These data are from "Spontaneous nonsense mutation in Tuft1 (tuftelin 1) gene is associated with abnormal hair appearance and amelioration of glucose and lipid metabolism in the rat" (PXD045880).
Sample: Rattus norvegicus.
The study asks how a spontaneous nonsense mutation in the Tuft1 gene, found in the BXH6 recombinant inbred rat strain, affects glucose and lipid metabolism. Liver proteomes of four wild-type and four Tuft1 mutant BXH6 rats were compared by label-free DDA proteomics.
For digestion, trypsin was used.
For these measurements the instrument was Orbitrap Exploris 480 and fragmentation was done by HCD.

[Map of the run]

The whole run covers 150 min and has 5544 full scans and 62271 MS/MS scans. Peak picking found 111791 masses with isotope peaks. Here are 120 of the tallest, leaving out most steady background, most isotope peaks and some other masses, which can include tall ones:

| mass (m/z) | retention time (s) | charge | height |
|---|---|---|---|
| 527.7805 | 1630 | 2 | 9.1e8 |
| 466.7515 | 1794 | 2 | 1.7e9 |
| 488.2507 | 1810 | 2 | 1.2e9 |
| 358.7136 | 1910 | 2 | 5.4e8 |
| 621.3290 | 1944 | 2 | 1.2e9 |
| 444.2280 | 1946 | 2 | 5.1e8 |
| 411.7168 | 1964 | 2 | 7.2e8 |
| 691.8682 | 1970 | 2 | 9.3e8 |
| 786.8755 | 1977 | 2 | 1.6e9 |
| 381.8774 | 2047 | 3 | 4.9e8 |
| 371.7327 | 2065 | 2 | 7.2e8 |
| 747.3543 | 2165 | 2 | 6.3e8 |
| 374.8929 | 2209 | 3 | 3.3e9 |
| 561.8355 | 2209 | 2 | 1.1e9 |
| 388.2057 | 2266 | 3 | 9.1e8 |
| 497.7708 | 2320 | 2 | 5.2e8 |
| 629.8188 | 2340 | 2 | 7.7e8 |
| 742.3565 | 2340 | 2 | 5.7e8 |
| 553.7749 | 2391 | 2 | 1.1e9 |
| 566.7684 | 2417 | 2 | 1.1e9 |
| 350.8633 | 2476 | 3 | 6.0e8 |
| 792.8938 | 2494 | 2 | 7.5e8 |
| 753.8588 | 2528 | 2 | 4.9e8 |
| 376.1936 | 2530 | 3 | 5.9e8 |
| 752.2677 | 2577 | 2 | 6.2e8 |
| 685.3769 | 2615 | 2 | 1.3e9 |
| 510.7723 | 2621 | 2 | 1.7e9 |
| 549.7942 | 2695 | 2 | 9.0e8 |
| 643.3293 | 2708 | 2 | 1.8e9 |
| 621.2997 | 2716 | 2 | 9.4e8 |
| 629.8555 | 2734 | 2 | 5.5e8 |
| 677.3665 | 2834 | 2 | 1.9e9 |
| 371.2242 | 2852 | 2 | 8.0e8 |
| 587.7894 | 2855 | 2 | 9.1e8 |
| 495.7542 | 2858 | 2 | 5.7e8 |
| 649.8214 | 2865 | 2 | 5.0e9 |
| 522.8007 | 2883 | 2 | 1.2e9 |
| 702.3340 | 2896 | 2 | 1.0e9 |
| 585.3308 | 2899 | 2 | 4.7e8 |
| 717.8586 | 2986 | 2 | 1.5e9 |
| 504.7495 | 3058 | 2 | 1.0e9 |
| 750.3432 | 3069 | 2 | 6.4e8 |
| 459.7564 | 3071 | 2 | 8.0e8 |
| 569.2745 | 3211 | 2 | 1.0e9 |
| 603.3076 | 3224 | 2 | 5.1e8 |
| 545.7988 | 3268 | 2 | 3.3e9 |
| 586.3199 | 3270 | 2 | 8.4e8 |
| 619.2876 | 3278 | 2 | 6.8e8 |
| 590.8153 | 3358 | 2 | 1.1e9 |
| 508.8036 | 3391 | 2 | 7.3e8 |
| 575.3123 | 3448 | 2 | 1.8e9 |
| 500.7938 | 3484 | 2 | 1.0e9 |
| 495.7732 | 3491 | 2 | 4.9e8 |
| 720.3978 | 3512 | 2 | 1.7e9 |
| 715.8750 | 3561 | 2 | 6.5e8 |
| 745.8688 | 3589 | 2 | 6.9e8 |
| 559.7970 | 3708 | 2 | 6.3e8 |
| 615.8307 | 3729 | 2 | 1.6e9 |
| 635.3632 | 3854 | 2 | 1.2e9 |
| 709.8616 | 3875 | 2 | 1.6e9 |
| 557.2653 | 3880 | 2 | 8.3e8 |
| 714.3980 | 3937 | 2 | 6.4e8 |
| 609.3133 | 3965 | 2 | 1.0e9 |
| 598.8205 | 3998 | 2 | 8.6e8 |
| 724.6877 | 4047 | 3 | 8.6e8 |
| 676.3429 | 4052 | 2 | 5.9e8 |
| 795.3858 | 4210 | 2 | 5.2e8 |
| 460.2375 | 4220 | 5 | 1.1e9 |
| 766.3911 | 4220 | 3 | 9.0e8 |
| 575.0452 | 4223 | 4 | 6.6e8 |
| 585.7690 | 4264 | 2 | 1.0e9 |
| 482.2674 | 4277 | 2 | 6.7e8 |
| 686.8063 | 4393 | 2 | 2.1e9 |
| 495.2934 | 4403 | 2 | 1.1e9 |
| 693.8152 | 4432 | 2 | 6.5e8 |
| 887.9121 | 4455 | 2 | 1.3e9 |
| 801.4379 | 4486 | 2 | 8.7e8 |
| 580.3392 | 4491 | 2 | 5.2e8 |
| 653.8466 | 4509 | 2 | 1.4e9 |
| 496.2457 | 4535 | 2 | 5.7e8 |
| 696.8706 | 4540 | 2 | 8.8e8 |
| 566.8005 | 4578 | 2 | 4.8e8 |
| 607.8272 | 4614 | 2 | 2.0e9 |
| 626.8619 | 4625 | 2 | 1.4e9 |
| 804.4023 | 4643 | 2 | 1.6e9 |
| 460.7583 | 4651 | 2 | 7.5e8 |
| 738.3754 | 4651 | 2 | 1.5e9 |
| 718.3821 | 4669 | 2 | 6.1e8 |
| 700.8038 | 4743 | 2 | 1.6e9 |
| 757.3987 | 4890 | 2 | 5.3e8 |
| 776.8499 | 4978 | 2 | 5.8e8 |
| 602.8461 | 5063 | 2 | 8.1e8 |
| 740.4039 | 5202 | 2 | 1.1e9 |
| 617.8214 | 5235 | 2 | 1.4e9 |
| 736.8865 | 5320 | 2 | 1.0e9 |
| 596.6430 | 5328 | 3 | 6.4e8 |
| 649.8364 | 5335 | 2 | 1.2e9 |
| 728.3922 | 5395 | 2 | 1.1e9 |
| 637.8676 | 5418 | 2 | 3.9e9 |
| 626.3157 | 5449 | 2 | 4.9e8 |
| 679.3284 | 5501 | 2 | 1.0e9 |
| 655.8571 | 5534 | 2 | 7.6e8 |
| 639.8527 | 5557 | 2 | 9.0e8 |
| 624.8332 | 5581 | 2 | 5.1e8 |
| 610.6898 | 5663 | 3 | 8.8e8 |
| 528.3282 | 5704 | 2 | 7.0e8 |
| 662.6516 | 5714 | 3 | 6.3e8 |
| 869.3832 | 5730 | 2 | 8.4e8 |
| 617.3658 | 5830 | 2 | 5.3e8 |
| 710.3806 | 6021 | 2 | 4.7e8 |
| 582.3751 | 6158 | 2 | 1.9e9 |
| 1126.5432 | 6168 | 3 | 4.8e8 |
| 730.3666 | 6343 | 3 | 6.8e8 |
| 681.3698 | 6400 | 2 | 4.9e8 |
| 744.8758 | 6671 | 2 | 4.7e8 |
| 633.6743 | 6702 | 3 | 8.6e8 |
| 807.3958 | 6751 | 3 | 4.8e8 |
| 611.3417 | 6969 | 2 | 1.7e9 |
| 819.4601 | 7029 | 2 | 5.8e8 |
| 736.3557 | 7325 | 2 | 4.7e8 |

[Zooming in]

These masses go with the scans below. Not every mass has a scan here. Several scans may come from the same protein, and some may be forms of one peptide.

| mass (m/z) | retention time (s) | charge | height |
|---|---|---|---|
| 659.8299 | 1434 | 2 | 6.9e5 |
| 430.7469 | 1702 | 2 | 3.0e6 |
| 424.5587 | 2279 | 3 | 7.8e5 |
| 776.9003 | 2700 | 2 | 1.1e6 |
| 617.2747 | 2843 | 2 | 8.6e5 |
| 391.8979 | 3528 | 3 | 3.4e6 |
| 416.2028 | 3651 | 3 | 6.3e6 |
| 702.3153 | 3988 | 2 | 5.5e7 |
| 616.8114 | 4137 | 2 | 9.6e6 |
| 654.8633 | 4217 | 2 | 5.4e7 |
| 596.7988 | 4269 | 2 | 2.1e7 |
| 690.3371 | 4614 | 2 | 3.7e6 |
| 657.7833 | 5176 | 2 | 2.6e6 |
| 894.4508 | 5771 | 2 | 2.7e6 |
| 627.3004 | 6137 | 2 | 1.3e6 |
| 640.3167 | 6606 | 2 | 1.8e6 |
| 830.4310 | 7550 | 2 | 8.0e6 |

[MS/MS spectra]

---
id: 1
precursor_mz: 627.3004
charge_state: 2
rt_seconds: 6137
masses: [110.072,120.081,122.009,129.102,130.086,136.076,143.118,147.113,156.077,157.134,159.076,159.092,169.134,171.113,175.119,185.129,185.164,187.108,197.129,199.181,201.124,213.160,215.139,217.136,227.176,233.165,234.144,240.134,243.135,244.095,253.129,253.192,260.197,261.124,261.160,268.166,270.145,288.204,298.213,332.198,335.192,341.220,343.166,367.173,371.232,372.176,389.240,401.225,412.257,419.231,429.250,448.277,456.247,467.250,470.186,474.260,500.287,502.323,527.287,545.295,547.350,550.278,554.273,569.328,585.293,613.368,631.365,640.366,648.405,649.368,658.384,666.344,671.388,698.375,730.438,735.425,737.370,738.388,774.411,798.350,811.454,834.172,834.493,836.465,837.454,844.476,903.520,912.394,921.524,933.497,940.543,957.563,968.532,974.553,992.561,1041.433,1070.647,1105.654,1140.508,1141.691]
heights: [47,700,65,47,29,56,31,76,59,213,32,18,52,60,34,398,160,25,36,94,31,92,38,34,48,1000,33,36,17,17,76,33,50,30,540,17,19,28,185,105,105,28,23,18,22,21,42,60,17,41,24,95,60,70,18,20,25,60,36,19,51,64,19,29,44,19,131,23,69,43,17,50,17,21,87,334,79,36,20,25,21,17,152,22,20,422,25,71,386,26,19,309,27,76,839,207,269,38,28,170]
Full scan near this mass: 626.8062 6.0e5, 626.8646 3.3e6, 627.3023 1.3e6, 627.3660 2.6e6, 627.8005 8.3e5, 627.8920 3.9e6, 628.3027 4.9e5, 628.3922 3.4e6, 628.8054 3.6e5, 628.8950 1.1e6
Labelled peaks:
* 175.119 = y1 +R
* 288.204 = y2 +L
* 798.350 = y6
* 912.394 = y7 +N
* 1041.433 = y8 +E
* 1140.508 = y9 +V
* 213.160 = b2 +LV
* 456.247 = b4 +EN
* 185.164 = a2
Proposed peptides: {"LVENC(+45.99)VC(+45.99)LLR": "90%"}
From: Catenin delta 1 (Ctnnd1, A0ABK0LIE1)
Apparently also in the isolation window: FLASVSTVLTSK/2 at m/z 626.86, with y1 147.113, y2 234.144, b2 261.160, b3 332.198, y3 335.192, b4 419.231, y4 448.277, y7 735.425, y8 834.493, y9 921.524, y10 992.561, y11 1105.654

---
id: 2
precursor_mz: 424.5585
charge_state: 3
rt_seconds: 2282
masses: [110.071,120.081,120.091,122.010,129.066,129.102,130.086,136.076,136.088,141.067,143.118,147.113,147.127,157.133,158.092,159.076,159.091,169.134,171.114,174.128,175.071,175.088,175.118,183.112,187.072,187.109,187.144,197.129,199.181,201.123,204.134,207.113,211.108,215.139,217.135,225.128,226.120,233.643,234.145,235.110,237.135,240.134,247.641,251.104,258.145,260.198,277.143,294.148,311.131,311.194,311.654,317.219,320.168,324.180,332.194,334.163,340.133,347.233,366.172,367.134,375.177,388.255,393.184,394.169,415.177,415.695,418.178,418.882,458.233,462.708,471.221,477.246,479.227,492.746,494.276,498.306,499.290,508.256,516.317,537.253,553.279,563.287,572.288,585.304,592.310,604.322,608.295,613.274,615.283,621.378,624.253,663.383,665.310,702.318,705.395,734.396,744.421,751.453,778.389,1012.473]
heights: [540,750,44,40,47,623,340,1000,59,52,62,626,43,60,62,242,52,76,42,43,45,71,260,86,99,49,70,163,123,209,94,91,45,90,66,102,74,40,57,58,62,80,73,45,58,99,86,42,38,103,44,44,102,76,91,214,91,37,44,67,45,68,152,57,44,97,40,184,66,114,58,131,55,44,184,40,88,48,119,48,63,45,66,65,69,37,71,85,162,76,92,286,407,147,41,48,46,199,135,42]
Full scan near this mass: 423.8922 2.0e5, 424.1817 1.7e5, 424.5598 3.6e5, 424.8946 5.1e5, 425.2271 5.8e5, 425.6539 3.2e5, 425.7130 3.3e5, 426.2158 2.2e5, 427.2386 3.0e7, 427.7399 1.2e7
Labelled peaks:
* 147.113 = y1 +K
* 260.198 = y2 +L
* 388.255 = y4 +GA
* 537.253 = y5 +C(+45.99)
* 608.295 = y6 +A
* 665.310 = y7 +G
* 778.389 = y8 +L
* 458.233 = y9(2+) +H
* 572.288 = y11(2+) +EV
* 258.145 = b2 +KE
* 494.276 = b4 +VH
* 247.641 = b4(2+)
* 471.221 = b9(2+)
* 1012.473 = b10 +A
* 563.287 = b11(2+) +L
* 129.102 = y1-18
* 130.086 = y1-17
* 240.134 = b2-18
* 477.246 = b4-17
* 324.180 = b6-17(2+)
* 462.708 = b9-17(2+)
* 418.882 = precursor-17(3+)
* 110.071 = imm. H
Proposed peptides: {"KEVHLGAC(+45.99)GALK": "99%"}
From: Catenin delta 1 (Ctnnd1, A0ABK0LIE1)

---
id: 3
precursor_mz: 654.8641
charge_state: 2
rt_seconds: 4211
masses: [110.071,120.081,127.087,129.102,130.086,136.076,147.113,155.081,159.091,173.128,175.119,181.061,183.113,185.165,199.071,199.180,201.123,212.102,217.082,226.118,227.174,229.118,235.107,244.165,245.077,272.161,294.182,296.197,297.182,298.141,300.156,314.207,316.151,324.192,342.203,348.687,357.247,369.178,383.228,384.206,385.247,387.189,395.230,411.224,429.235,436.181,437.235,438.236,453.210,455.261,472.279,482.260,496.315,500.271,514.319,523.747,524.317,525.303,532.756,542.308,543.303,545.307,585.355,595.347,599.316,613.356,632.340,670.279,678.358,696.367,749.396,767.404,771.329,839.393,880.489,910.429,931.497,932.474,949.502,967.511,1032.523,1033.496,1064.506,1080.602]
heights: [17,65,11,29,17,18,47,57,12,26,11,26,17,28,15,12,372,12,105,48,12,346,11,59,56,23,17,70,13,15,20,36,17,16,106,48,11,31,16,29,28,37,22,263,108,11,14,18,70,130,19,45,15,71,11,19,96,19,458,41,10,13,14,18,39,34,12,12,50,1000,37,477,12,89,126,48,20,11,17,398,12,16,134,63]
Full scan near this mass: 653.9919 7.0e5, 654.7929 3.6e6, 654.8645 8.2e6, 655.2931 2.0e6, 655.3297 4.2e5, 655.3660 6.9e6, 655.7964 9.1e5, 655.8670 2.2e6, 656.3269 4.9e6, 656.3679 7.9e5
Labelled peaks:
* 147.113 = y1 +K
* 244.165 = y2 +P
* 455.261 = y4 +PN
* 599.316 = y6 +GS
* 696.367 = y7 +P
* 348.687 = y7(2+)
* 767.404 = y8 +A
* 384.206 = y8(2+)
* 880.489 = y9 +L
* 967.511 = y10 +S
* 1080.602 = y11 +I
* 229.118 = b2 +DI
* 342.203 = b3 +I
* 429.235 = b4 +S
* 613.356 = b6 +LA
* 129.102 = y1-18
* 130.086 = y1-17
* 438.236 = y4-17
* 678.358 = y7-18
* 749.396 = y8-18
* 949.502 = y10-18
* 324.192 = b3-18
* 411.224 = b4-18
* 595.347 = b6-18
* 201.123 = a2
* 314.207 = a3
* 127.087 = internal PG-28
* 155.081 = internal PG
* 199.180 = internal II-28
* 212.102 = internal PN
* 226.118 = internal APG
* 227.174 = internal II
* 272.161 = internal SLA
* 385.247 = internal ISLA
* 453.210 = internal PGSPN
Proposed peptides: {"DIISLAPGSPNPK": "99%"}
From: Kynurenine/alpha-aminoadipate aminotransferase, mitochondrial (Aadat, Q64602)

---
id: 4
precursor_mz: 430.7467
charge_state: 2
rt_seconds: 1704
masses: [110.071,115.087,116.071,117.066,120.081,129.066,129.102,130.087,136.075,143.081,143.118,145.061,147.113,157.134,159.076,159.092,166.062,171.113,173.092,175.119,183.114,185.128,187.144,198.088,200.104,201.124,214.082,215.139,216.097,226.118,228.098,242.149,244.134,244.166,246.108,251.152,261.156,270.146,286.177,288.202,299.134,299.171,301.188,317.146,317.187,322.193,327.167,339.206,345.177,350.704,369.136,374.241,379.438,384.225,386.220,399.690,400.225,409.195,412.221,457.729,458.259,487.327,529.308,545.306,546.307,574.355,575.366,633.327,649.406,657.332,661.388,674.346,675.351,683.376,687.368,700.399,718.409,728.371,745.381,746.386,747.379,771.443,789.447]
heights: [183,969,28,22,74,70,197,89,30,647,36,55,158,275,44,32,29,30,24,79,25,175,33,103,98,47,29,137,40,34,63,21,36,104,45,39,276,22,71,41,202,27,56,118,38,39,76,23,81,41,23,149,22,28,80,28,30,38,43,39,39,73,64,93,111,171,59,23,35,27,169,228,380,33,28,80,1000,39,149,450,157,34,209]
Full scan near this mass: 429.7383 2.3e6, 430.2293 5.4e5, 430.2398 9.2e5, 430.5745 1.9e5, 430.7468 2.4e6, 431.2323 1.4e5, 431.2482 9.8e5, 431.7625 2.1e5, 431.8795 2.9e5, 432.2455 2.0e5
Labelled peaks:
* 147.113 = y1 +K
* 261.156 = y2 +N
* 374.241 = y3 +L
* 487.327 = y4 +L
* 244.166 = y4(2+)
* 574.355 = y5 +S
* 661.388 = y6 +S
* 718.409 = y7 +G
* 789.447 = y8 +A
* 143.081 = b2 +AA
* 200.104 = b3 +G
* 129.102 = y1-18
* 130.087 = y1-17
* 322.193 = y6-18(2+)
* 700.399 = y7-18
* 350.704 = y7-18(2+)
* 771.443 = y8-18
* 386.220 = y8-18(2+)
* 115.087 = a2
* 117.066 = internal GS-28
* 129.066 = internal AG
* 145.061 = internal GS
* 183.114 = internal SL-18
* 198.088 = internal AGS-18
* 201.124 = internal SL
* 216.097 = internal AGS
* 345.177 = internal GSSL
Proposed peptides: {"AAGSSLLNK": "99%"}
From: O-phosphoseryl-tRNA(Sec) selenium transferase (Sepsecs, A6IJH3)

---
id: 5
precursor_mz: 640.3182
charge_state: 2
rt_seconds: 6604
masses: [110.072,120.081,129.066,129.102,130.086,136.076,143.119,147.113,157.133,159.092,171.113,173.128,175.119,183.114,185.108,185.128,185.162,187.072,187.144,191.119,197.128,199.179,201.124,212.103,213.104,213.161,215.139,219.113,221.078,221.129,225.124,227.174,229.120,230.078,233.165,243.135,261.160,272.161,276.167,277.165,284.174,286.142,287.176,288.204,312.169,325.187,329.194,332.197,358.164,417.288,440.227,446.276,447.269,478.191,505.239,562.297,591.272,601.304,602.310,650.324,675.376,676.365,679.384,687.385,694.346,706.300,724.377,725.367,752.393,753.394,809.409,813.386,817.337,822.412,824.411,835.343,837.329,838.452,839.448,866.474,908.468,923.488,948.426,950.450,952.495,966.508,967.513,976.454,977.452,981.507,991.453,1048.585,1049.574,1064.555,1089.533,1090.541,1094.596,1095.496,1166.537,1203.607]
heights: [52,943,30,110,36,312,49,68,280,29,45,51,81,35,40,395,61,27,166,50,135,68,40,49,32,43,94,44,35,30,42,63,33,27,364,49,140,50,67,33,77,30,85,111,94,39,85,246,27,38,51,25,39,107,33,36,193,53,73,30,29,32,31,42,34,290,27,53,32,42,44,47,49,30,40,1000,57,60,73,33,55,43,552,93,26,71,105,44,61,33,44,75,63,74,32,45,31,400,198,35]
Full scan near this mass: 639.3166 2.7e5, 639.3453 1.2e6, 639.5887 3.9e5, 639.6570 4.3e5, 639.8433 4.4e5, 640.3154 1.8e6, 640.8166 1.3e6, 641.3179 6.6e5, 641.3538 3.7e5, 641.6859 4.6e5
Labelled peaks:
* 175.119 = y1 +R
* 329.194 = y3 +GP
* 478.191 = y4 +C(+45.99)
* 591.272 = y5 +L
* 706.300 = y6 +D
* 835.343 = y7 +E
* 948.426 = y8 +I
* 1095.496 = y9 +F
* 1166.537 = y10 +A
* 185.128 = b2 +LA
* 332.197 = b3 +F
* 312.169 = y3-17
* 817.337 = y7-18
* 157.133 = a2
* 191.119 = internal AF-28
* 201.124 = internal DL-28
* 215.139 = internal IE-28
* 219.113 = internal AF
* 225.124 = internal IE-18
* 229.120 = internal DL
* 233.165 = internal FI-28
* 243.135 = internal IE
* 261.160 = internal FI
* 120.081 = imm. F
Proposed peptides: {"LAFIEDLC(+45.99)GPR": "99%"}
From: Extracellular matrix protein 1 (Ecm1, Q62894)

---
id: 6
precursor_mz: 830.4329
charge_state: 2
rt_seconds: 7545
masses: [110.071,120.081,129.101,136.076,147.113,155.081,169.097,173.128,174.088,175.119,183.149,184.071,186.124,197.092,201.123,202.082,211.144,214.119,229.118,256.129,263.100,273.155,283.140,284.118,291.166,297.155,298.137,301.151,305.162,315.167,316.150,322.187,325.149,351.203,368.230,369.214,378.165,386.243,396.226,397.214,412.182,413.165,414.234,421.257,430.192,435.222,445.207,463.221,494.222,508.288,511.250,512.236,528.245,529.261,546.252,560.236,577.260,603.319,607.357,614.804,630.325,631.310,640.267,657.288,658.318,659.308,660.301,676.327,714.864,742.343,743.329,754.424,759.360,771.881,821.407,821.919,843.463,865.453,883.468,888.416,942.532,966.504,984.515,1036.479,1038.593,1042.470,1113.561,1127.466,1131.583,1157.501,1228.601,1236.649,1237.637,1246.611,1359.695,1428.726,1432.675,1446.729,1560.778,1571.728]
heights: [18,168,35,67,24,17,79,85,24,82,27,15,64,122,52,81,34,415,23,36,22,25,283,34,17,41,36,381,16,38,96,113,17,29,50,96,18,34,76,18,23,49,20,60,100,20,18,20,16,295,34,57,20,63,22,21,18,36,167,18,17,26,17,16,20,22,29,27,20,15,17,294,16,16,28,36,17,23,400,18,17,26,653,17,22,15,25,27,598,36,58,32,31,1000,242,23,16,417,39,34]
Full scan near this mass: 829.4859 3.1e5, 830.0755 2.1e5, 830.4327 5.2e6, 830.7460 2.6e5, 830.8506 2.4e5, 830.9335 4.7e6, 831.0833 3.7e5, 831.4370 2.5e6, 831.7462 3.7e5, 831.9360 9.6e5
Labelled peaks:
* 175.119 = y1 +R
* 322.187 = y2 +F
* 421.257 = y3 +V
* 508.288 = y4 +S
* 607.357 = y5 +V
* 754.424 = y6 +F
* 883.468 = y7 +E
* 984.515 = y8 +T
* 1131.583 = y9 +F
* 1246.611 = y10 +D
* 1359.695 = y11 +L
* 1446.729 = y12 +S
* 1560.778 = y13 +N
* 214.119 = b2 +VN
* 301.151 = b3 +S
* 414.234 = b4 +L
* 529.261 = b5 +D
* 676.327 = b6 +F
* 305.162 = y2-17
* 865.453 = y7-18
* 966.504 = y8-18
* 1228.601 = y10-18
* 614.804 = y10-18(2+)
* 1428.726 = y12-18
* 714.864 = y12-18(2+)
* 771.881 = y13-18(2+)
* 197.092 = b2-17
* 283.140 = b3-18
* 396.226 = b4-18
* 511.250 = b5-18
* 512.236 = b5-17
* 658.318 = b6-18
* 659.308 = b6-17
* 759.360 = b7-18
* 888.416 = b8-18
* 186.124 = a2
* 273.155 = a3
* 386.243 = a4
* 173.128 = internal SL-28
* 174.088 = internal NS-28
* 184.071 = internal NS-18
* 201.123 = internal SL
* 202.082 = internal NS
* 229.118 = internal LD
* 263.100 = internal DF
* 297.155 = internal NSL-18
* 315.167 = internal NSL
* 316.150 = internal SLD
* 378.165 = internal FTE
* 430.192 = internal NSLD
* 463.221 = internal SLDF
* 120.081 = imm. F
Proposed peptides: {"VNSLDFTEFVSVFR": "90%"}
From: 2-oxo-4-hydroxy-4-carboxy-5-ureidoimidazoline decarboxylase (Urad, M0RCU5)

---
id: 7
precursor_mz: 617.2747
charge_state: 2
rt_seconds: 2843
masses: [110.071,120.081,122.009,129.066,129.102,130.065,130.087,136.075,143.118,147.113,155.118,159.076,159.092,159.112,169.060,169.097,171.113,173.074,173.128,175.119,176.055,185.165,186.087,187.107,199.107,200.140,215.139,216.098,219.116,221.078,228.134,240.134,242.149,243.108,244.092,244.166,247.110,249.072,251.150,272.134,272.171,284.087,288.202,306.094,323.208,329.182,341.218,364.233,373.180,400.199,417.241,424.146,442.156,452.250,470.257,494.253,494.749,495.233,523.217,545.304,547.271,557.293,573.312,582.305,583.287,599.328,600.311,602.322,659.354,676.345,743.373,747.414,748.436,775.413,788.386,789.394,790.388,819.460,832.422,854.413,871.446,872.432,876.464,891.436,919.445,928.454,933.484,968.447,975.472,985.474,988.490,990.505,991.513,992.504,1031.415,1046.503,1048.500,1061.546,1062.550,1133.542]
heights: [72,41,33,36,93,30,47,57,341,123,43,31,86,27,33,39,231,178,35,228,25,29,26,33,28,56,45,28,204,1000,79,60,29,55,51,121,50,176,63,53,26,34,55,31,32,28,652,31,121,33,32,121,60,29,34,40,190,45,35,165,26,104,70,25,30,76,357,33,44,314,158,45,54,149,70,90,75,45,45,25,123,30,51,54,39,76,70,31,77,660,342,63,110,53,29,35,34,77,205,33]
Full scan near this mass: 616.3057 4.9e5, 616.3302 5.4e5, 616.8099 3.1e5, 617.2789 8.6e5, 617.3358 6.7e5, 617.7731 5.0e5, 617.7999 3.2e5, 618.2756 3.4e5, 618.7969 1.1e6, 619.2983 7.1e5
Labelled peaks:
* 147.113 = y1 +K
* 244.166 = y2 +P
* 341.218 = y3 +P
* 470.257 = y4 +E
* 557.293 = y5 +S
* 743.373 = y6 +W
* 928.454 = y8 +GQ
* 985.474 = y9 +G
* 249.072 = b2 +C(+45.99)V
* 306.094 = b3 +G
* 129.102 = y1-18
* 130.087 = y1-17
* 323.208 = y3-18
* 452.250 = y4-18
* 968.447 = y9-17
* 122.009 = a1
* 221.078 = a2
* 243.108 = internal GGQ
* 159.092 = imm. W
Proposed peptides: {"C(+45.99)VGGQWSEPPK": "99%"}
From: Complement factor H (Cfh, Q91YB6)

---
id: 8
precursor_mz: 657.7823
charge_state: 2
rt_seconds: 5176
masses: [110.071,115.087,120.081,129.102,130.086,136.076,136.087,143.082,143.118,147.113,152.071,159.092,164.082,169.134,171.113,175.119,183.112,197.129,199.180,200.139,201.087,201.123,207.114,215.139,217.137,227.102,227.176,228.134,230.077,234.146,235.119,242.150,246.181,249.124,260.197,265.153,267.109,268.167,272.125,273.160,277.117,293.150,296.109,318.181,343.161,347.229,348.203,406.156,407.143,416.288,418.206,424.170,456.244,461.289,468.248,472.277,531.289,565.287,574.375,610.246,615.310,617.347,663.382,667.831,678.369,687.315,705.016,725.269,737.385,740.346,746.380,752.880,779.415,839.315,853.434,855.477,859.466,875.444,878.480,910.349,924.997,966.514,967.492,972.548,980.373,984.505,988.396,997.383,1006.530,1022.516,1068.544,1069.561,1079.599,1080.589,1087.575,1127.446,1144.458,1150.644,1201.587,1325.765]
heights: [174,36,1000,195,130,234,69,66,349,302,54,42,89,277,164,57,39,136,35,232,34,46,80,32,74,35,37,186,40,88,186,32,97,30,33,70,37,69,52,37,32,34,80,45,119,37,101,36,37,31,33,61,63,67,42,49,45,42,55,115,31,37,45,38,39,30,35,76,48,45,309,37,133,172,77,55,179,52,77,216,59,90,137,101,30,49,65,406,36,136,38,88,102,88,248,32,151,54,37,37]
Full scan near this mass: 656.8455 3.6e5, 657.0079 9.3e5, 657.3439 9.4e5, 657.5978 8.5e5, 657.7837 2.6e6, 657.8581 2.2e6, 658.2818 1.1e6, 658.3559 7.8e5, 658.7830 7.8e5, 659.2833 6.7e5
Labelled peaks:
* 147.113 = y1 +K
* 296.109 = y2 +C(+45.99)
* 424.170 = y3 +Q
* 610.246 = y4 +W
* 725.269 = y5 +D
* 839.315 = y6 +N
* 910.349 = y7 +A
* 997.383 = y8 +S
* 1144.458 = y9 +F
* 171.113 = b2 +GL
* 318.181 = b3 +F
* 129.102 = y1-18
* 130.086 = y1-17
* 406.156 = y3-18
* 407.143 = y3-17
* 687.315 = b7-18
* 143.118 = a2
* 120.081 = imm. F
* 159.092 = imm. W
Proposed peptides: {"GLFSANDWQC(+45.99)K": "99%"}
From: Zinc finger Ran-binding domain-containing protein 2 (Zranb2, O35986)

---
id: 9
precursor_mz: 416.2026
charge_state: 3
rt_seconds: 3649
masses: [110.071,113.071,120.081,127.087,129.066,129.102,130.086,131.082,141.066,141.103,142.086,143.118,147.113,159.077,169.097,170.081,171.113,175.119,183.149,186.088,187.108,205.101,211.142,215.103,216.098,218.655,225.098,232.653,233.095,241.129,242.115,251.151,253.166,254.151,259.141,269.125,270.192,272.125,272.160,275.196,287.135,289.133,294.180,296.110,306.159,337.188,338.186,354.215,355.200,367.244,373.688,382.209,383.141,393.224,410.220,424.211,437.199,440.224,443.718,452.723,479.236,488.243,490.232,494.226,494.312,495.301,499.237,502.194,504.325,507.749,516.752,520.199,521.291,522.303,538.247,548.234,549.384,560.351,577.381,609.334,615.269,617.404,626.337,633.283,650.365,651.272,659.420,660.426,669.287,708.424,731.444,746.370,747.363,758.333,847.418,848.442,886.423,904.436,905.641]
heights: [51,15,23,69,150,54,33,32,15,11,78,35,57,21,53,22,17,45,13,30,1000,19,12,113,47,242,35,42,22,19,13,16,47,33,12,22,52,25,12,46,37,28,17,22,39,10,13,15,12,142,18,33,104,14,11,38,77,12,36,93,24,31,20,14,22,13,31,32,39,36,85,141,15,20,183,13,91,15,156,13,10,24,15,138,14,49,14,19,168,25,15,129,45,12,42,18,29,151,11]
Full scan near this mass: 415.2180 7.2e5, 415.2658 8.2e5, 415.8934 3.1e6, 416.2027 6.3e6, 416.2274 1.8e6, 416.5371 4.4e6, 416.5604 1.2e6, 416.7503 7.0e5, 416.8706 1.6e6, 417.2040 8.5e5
Labelled peaks:
* 147.113 = y1 +K
* 296.110 = y2 +C(+45.99)
* 383.141 = y3 +S
* 520.199 = y4 +H
* 633.283 = y5 +L
* 746.370 = y6 +L
* 373.688 = y6(2+)
* 847.418 = y7 +T
* 424.211 = y7(2+)
* 904.436 = y8 +G
* 452.723 = y8(2+)
* 488.243 = y9(2+) +A
* 516.752 = y10(2+) +G
* 215.103 = b2 +DV
* 272.125 = b3 +G
* 129.102 = y1-18
* 130.086 = y1-17
* 502.194 = y4-18
* 615.269 = y5-18
* 886.423 = y8-18
* 443.718 = y8-18(2+)
* 479.236 = y9-18(2+)
* 507.749 = y10-18(2+)
* 187.108 = a2
* 129.066 = internal GA
* 131.082 = internal GT-28
* 141.066 = internal GT-18
* 159.077 = internal GT
* 186.088 = internal GAG
* 225.098 = internal HS
* 251.151 = internal LH
* 254.151 = internal GTL-18
* 272.160 = internal GTL
* 287.135 = internal GAGT
* 110.071 = imm. H
Proposed peptides: {"DVGAGTLLHSC(+45.99)K": "99%"}
From: Cytosolic non-specific dipeptidase (Cndp2, Q6Q0N1)
Apparently also in the isolation window: LRPPIMTMMR/3 at m/z 415.89, with y1 175.119, b2 270.192, y2 306.159, b3 367.244, y3 437.199, y4 538.247, b5 577.381, y5 669.287, b6 708.424

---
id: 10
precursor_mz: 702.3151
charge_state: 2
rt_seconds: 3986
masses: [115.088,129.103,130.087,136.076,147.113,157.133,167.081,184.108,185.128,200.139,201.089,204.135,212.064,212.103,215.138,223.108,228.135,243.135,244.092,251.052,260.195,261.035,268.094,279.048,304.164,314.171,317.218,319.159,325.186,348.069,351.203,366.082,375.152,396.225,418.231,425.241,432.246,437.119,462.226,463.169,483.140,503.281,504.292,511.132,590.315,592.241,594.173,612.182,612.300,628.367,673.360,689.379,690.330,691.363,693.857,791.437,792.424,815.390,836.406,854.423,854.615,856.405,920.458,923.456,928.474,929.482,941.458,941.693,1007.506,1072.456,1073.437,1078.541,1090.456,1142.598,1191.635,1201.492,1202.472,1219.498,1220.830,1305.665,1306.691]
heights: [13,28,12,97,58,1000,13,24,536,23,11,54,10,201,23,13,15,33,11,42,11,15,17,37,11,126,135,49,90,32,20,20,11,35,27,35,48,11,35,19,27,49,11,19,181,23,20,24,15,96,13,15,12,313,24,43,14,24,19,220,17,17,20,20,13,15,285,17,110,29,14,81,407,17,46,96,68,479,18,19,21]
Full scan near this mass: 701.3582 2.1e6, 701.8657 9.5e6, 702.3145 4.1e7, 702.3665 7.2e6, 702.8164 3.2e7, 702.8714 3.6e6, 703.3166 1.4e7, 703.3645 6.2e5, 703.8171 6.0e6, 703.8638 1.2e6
Labelled peaks:
* 147.113 = y1 +K
* 260.195 = y2 +L
* 317.218 = y3 +G
* 432.246 = y4 +D
* 503.281 = y5 +A
* 590.315 = y6 +S
* 691.363 = y7 +T
* 854.423 = y8 +Y
* 941.458 = y9 +S
* 1090.456 = y10 +C(+45.99)
* 1219.498 = y11 +E
* 185.128 = b2 +AI
* 314.171 = b3 +E
* 463.169 = b4 +C(+45.99)
* 129.103 = y1-18
* 130.087 = y1-17
* 923.456 = y9-18
* 462.226 = y9-18(2+)
* 1073.437 = y10-17
* 1201.492 = y11-18
* 1202.472 = y11-17
* 157.133 = a2
* 215.138 = internal IE-28
* 243.135 = internal IE
* 244.092 = internal ADG
* 251.052 = internal EC(+45.99)-28
* 261.035 = internal EC(+45.99)-18
* 279.048 = internal EC(+45.99)
* 375.152 = internal TSAD
* 136.076 = imm. Y
Proposed peptides: {"AIEC(+45.99)SYTSADGLK": "99%"}
From: 7-dehydrocholesterol reductase (Dhcr7, Q9Z2Z8)

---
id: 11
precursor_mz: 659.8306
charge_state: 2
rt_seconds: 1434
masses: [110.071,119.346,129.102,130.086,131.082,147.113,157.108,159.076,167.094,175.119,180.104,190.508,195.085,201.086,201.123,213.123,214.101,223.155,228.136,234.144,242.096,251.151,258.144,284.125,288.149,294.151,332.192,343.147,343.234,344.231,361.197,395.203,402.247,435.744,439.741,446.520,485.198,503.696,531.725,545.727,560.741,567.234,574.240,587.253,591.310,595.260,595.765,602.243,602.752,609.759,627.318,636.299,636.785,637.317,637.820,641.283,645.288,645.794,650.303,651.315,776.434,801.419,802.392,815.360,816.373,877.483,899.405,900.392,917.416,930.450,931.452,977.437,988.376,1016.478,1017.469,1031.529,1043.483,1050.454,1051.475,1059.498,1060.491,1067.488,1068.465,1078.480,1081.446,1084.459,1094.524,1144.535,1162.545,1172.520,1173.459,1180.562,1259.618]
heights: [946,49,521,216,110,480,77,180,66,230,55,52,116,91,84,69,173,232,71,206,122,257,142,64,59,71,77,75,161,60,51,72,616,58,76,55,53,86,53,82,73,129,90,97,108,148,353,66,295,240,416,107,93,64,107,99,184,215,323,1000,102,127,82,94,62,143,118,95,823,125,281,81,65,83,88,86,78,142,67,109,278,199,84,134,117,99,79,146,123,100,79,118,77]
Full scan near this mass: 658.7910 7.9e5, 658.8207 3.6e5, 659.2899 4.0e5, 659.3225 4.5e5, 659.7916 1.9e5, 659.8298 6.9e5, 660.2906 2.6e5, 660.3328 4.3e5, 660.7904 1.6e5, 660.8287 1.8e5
Labelled peaks:
* 175.119 = y1 +R
* 402.247 = y3 +VQ
* 801.419 = y8
* 930.450 = y9 +E
* 1031.529 = y10 +T
* 1162.545 = y11 +M
* 288.149 = b2 +RM
* 802.392 = b8
* 917.416 = b9 +D
* 1016.478 = b10 +V
* 1144.535 = b11 +Q
* 157.108 = y1-18
* 899.405 = b9-18
* 900.392 = b9-17
* 361.197 = a3
* 651.315 = precursor-17(2+)
Proposed peptides: {"RMTEAAAADVQR": "99%"}
From: Cytosolic non-specific dipeptidase (Cndp2, Q6Q0N1)

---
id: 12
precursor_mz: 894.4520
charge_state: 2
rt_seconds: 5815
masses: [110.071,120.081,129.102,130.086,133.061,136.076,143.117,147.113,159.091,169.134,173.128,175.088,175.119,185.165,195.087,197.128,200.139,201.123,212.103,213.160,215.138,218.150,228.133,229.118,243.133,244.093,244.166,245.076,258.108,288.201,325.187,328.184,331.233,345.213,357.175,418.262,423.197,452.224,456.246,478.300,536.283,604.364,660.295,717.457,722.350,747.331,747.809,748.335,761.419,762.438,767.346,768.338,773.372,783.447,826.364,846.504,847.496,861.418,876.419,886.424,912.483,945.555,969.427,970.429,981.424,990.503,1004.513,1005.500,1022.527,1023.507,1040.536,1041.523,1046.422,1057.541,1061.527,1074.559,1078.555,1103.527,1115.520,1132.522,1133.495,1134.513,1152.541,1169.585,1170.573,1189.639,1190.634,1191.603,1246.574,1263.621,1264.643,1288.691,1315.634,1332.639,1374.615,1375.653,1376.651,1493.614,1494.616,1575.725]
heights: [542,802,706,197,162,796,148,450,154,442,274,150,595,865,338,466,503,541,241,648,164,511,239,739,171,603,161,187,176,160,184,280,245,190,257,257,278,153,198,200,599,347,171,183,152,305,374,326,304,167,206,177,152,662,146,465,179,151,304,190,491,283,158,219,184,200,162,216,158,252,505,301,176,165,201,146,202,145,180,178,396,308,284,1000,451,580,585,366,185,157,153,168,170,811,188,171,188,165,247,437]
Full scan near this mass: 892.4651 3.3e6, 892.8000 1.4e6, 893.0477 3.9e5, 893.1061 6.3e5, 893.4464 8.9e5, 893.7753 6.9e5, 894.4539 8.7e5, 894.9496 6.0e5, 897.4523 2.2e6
Labelled peaks:
* 147.113 = y1 +K
* 218.150 = y2 +A
* 331.233 = y3 +L
* 478.300 = y4 +F
* 783.447 = y7 +GFT
* 912.483 = y8 +E
* 1040.536 = y9 +Q
* 1169.585 = y10 +E
* 1332.639 = y11 +Y
* 1575.725 = y13 +DQ
* 213.160 = b2 +VL
* 328.184 = b3 +D
* 456.246 = b4 +Q
* 876.419 = b7 +YEQ
* 129.102 = y1-18
* 130.086 = y1-17
* 200.139 = y2-18
* 201.123 = y2-17
* 1022.527 = y9-18
* 1023.507 = y9-17
* 1152.541 = y10-17
* 1315.634 = y11-17
* 722.350 = y12-17(2+)
* 185.165 = a2
* 357.175 = internal LDQ
* 120.081 = imm. F
* 136.076 = imm. Y
Proposed peptides: {"VLDQYEQEGFTFLAK": "99%"}
From: Ubiquitin-like modifier-activating enzyme ATG7 (Atg7, Q641Y5)

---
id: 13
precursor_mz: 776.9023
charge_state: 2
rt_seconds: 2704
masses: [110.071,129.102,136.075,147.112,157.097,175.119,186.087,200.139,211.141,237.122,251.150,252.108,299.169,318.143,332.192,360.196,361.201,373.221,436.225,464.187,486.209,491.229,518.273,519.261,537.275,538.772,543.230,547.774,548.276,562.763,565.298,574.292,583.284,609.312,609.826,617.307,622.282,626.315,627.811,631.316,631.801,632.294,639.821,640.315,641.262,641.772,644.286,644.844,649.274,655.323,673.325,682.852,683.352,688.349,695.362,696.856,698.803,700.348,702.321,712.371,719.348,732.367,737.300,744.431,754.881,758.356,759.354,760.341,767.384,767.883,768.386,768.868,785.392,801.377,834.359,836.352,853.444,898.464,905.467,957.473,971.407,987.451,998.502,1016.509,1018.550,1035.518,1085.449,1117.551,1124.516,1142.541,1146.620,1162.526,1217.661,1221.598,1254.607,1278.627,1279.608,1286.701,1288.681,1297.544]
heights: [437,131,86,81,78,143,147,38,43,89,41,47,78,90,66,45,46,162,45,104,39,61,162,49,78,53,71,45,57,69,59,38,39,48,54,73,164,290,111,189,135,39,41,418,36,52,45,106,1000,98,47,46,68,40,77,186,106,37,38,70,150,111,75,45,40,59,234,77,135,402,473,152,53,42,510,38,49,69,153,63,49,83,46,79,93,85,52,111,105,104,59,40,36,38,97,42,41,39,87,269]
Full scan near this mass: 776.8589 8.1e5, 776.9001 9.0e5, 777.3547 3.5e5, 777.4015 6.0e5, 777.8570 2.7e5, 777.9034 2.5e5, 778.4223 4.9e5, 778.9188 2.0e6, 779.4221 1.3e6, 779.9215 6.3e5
Labelled peaks:
* 147.112 = y1 +K
* 332.192 = y3 +GQ
* 518.273 = y4 +W
* 655.323 = y5 +H
* 905.467 = y7 +HL
* 1018.550 = y8 +L
* 1146.620 = y9 +Q
* 1217.661 = y10 +A
* 1288.681 = y11 +A
* 644.844 = y11(2+)
* 695.362 = y12(2+) +T
* 785.392 = b7
* 898.464 = b8 +L
* 1035.518 = b9 +H
* 1221.598 = b10 +W
* 1278.627 = b11 +G
* 639.821 = b11(2+)
* 129.102 = y1-18
* 565.298 = y9-17(2+)
* 318.143 = b3-18
* 631.316 = b6-17
* 767.384 = b7-18
* 237.122 = a2
* 767.883 = precursor-18(2+)
* 768.386 = precursor-17(2+)
* 110.071 = imm. H
* 136.075 = imm. Y
Proposed peptides: {"YTAAQLHLHWGQK": "99%"}
From: carbonic anhydrase (Ca14, A0A8I6AHH2)

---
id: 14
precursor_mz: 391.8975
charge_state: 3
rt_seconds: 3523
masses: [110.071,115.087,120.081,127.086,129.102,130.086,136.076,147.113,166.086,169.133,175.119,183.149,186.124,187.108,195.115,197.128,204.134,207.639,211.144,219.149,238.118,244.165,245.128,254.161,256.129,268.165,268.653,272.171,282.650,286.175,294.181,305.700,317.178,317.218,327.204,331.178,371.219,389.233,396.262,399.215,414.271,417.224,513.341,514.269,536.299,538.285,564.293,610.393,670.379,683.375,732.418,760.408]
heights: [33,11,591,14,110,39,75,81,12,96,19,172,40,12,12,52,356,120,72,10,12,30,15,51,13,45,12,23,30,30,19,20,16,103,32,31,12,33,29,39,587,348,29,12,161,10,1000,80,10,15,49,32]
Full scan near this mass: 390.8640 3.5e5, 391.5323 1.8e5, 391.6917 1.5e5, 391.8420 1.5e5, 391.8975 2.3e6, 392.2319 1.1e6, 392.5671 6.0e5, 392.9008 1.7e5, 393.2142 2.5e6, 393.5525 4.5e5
Labelled peaks:
* 147.113 = y1 +K
* 204.134 = y2 +G
* 317.218 = y3 +I
* 414.271 = y4 +P
* 207.639 = y4(2+)
* 513.341 = y5 +V
* 610.393 = y6 +P
* 305.700 = y6(2+)
* 254.161 = b2 +RP
* 417.224 = b3 +Y
* 564.293 = b4 +F
* 282.650 = b4(2+)
* 331.178 = b5(2+) +P
* 760.408 = b6 +V
* 129.102 = y1-18
* 130.086 = y1-17
* 186.124 = y2-18
* 187.108 = y2-17
* 396.262 = y4-18
* 399.215 = b3-18
* 389.233 = a3
* 536.299 = a4
* 732.418 = a6
* 169.133 = internal PV-28
* 183.149 = internal PI-28
* 197.128 = internal PV
* 211.144 = internal PI
* 245.128 = internal FP
* 268.165 = internal PIG
* 294.181 = internal PVP
* 120.081 = imm. F
* 136.076 = imm. Y
Proposed peptides: {"RPYFPVPIGK": "99%"}
From: Complement factor H (Cfh, Q91YB6)

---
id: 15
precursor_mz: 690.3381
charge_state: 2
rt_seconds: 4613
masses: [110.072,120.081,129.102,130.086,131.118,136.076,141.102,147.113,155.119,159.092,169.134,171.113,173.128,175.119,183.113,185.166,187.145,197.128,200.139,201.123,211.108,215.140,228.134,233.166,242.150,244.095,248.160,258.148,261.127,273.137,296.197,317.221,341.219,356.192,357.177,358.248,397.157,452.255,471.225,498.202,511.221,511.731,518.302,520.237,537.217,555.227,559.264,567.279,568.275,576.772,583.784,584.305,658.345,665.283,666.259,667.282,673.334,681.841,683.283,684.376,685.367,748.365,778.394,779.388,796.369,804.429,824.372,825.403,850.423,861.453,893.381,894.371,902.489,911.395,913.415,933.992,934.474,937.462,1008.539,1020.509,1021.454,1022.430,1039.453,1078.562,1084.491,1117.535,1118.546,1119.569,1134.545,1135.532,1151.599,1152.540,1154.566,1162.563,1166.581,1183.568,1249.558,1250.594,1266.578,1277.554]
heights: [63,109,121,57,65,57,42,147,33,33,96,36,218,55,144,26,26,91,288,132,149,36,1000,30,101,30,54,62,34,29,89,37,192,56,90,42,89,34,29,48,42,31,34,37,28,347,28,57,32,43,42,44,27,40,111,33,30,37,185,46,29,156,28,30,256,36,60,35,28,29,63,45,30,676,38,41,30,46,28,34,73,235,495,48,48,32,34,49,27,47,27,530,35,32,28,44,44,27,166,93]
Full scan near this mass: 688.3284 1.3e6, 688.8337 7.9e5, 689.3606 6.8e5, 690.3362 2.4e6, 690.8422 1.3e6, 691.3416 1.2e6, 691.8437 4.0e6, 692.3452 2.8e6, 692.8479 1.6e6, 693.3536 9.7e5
Labelled peaks:
* 147.113 = y1 +K
* 248.160 = y2 +T
* 397.157 = y3 +C(+45.99)
* 498.202 = y4 +T
* 555.227 = y5 +G
* 683.283 = y6 +Q
* 796.369 = y7 +L
* 911.395 = y8 +D
* 1039.453 = y9 +Q
* 1152.540 = y10 +L
* 576.772 = y10(2+)
* 1266.578 = y11 +N
* 228.134 = b2 +IN
* 341.219 = b3 +L
* 584.305 = b5 +QD
* 129.102 = y1-18
* 130.086 = y1-17
* 537.217 = y5-18
* 666.259 = y6-17
* 893.381 = y8-18
* 894.371 = y8-17
* 1022.430 = y9-17
* 511.221 = y9-18(2+)
* 1249.558 = y11-17
* 211.108 = b2-17
* 567.279 = b5-17
* 200.139 = a2
* 242.150 = internal LQ
* 244.095 = internal QD
* 356.192 = internal NLQ
* 357.177 = internal LQD
Proposed peptides: {"INLQDLQGTC(+45.99)TK": "99%"}
From: 3-hydroxy-3-methylglutaryl-coenzyme A reductase (Hmgcr, P51639)

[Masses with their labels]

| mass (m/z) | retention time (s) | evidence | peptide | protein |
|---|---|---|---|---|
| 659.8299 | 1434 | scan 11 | RMTEAAAADVQR | Cndp2 |
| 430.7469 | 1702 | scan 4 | AAGSSLLNK | Sepsecs |
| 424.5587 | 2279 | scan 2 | KEVHLGAC(+45.99)GALK | Ctnnd1 |
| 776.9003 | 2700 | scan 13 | YTAAQLHLHWGQK | Ca14 |
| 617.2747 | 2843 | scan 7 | C(+45.99)VGGQWSEPPK | Cfh |
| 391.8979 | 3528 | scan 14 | RPYFPVPIGK | Cfh |
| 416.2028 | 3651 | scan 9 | DVGAGTLLHSC(+45.99)K | Cndp2 |
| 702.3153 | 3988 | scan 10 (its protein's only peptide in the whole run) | AIEC(+45.99)SYTSADGLK | Dhcr7 (rests on one peptide) |
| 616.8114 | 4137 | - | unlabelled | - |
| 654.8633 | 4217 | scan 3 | DIISLAPGSPNPK | Aadat |
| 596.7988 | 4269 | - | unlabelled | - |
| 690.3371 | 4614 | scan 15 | INLQDLQGTC(+45.99)TK | Hmgcr |
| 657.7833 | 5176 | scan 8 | GLFSANDWQC(+45.99)K | Zranb2 |
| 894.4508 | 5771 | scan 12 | VLDQYEQEGFTFLAK | Atg7 |
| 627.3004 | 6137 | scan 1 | LVENC(+45.99)VC(+45.99)LLR | Ctnnd1 |
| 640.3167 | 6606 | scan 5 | LAFIEDLC(+45.99)GPR | Ecm1 |
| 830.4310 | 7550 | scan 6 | VNSLDFTEFVSVFR | Urad |

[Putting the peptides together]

- Scans 1 and 2: 2 peptides of Catenin delta 1 (Ctnnd1, A0ABK0LIE1). These scans cover residues 422-433 and 575-584 of its 967 residues.
- Scans 7 and 14: 2 peptides of Complement factor H (Cfh, Q91YB6). These scans cover residues 342-351 and 979-989 of its 1236 residues.
- Scans 9 and 11: 2 peptides of Cytosolic non-specific dipeptidase (Cndp2, Q6Q0N1). These scans cover residues 43-54 and 290-301 of its 475 residues.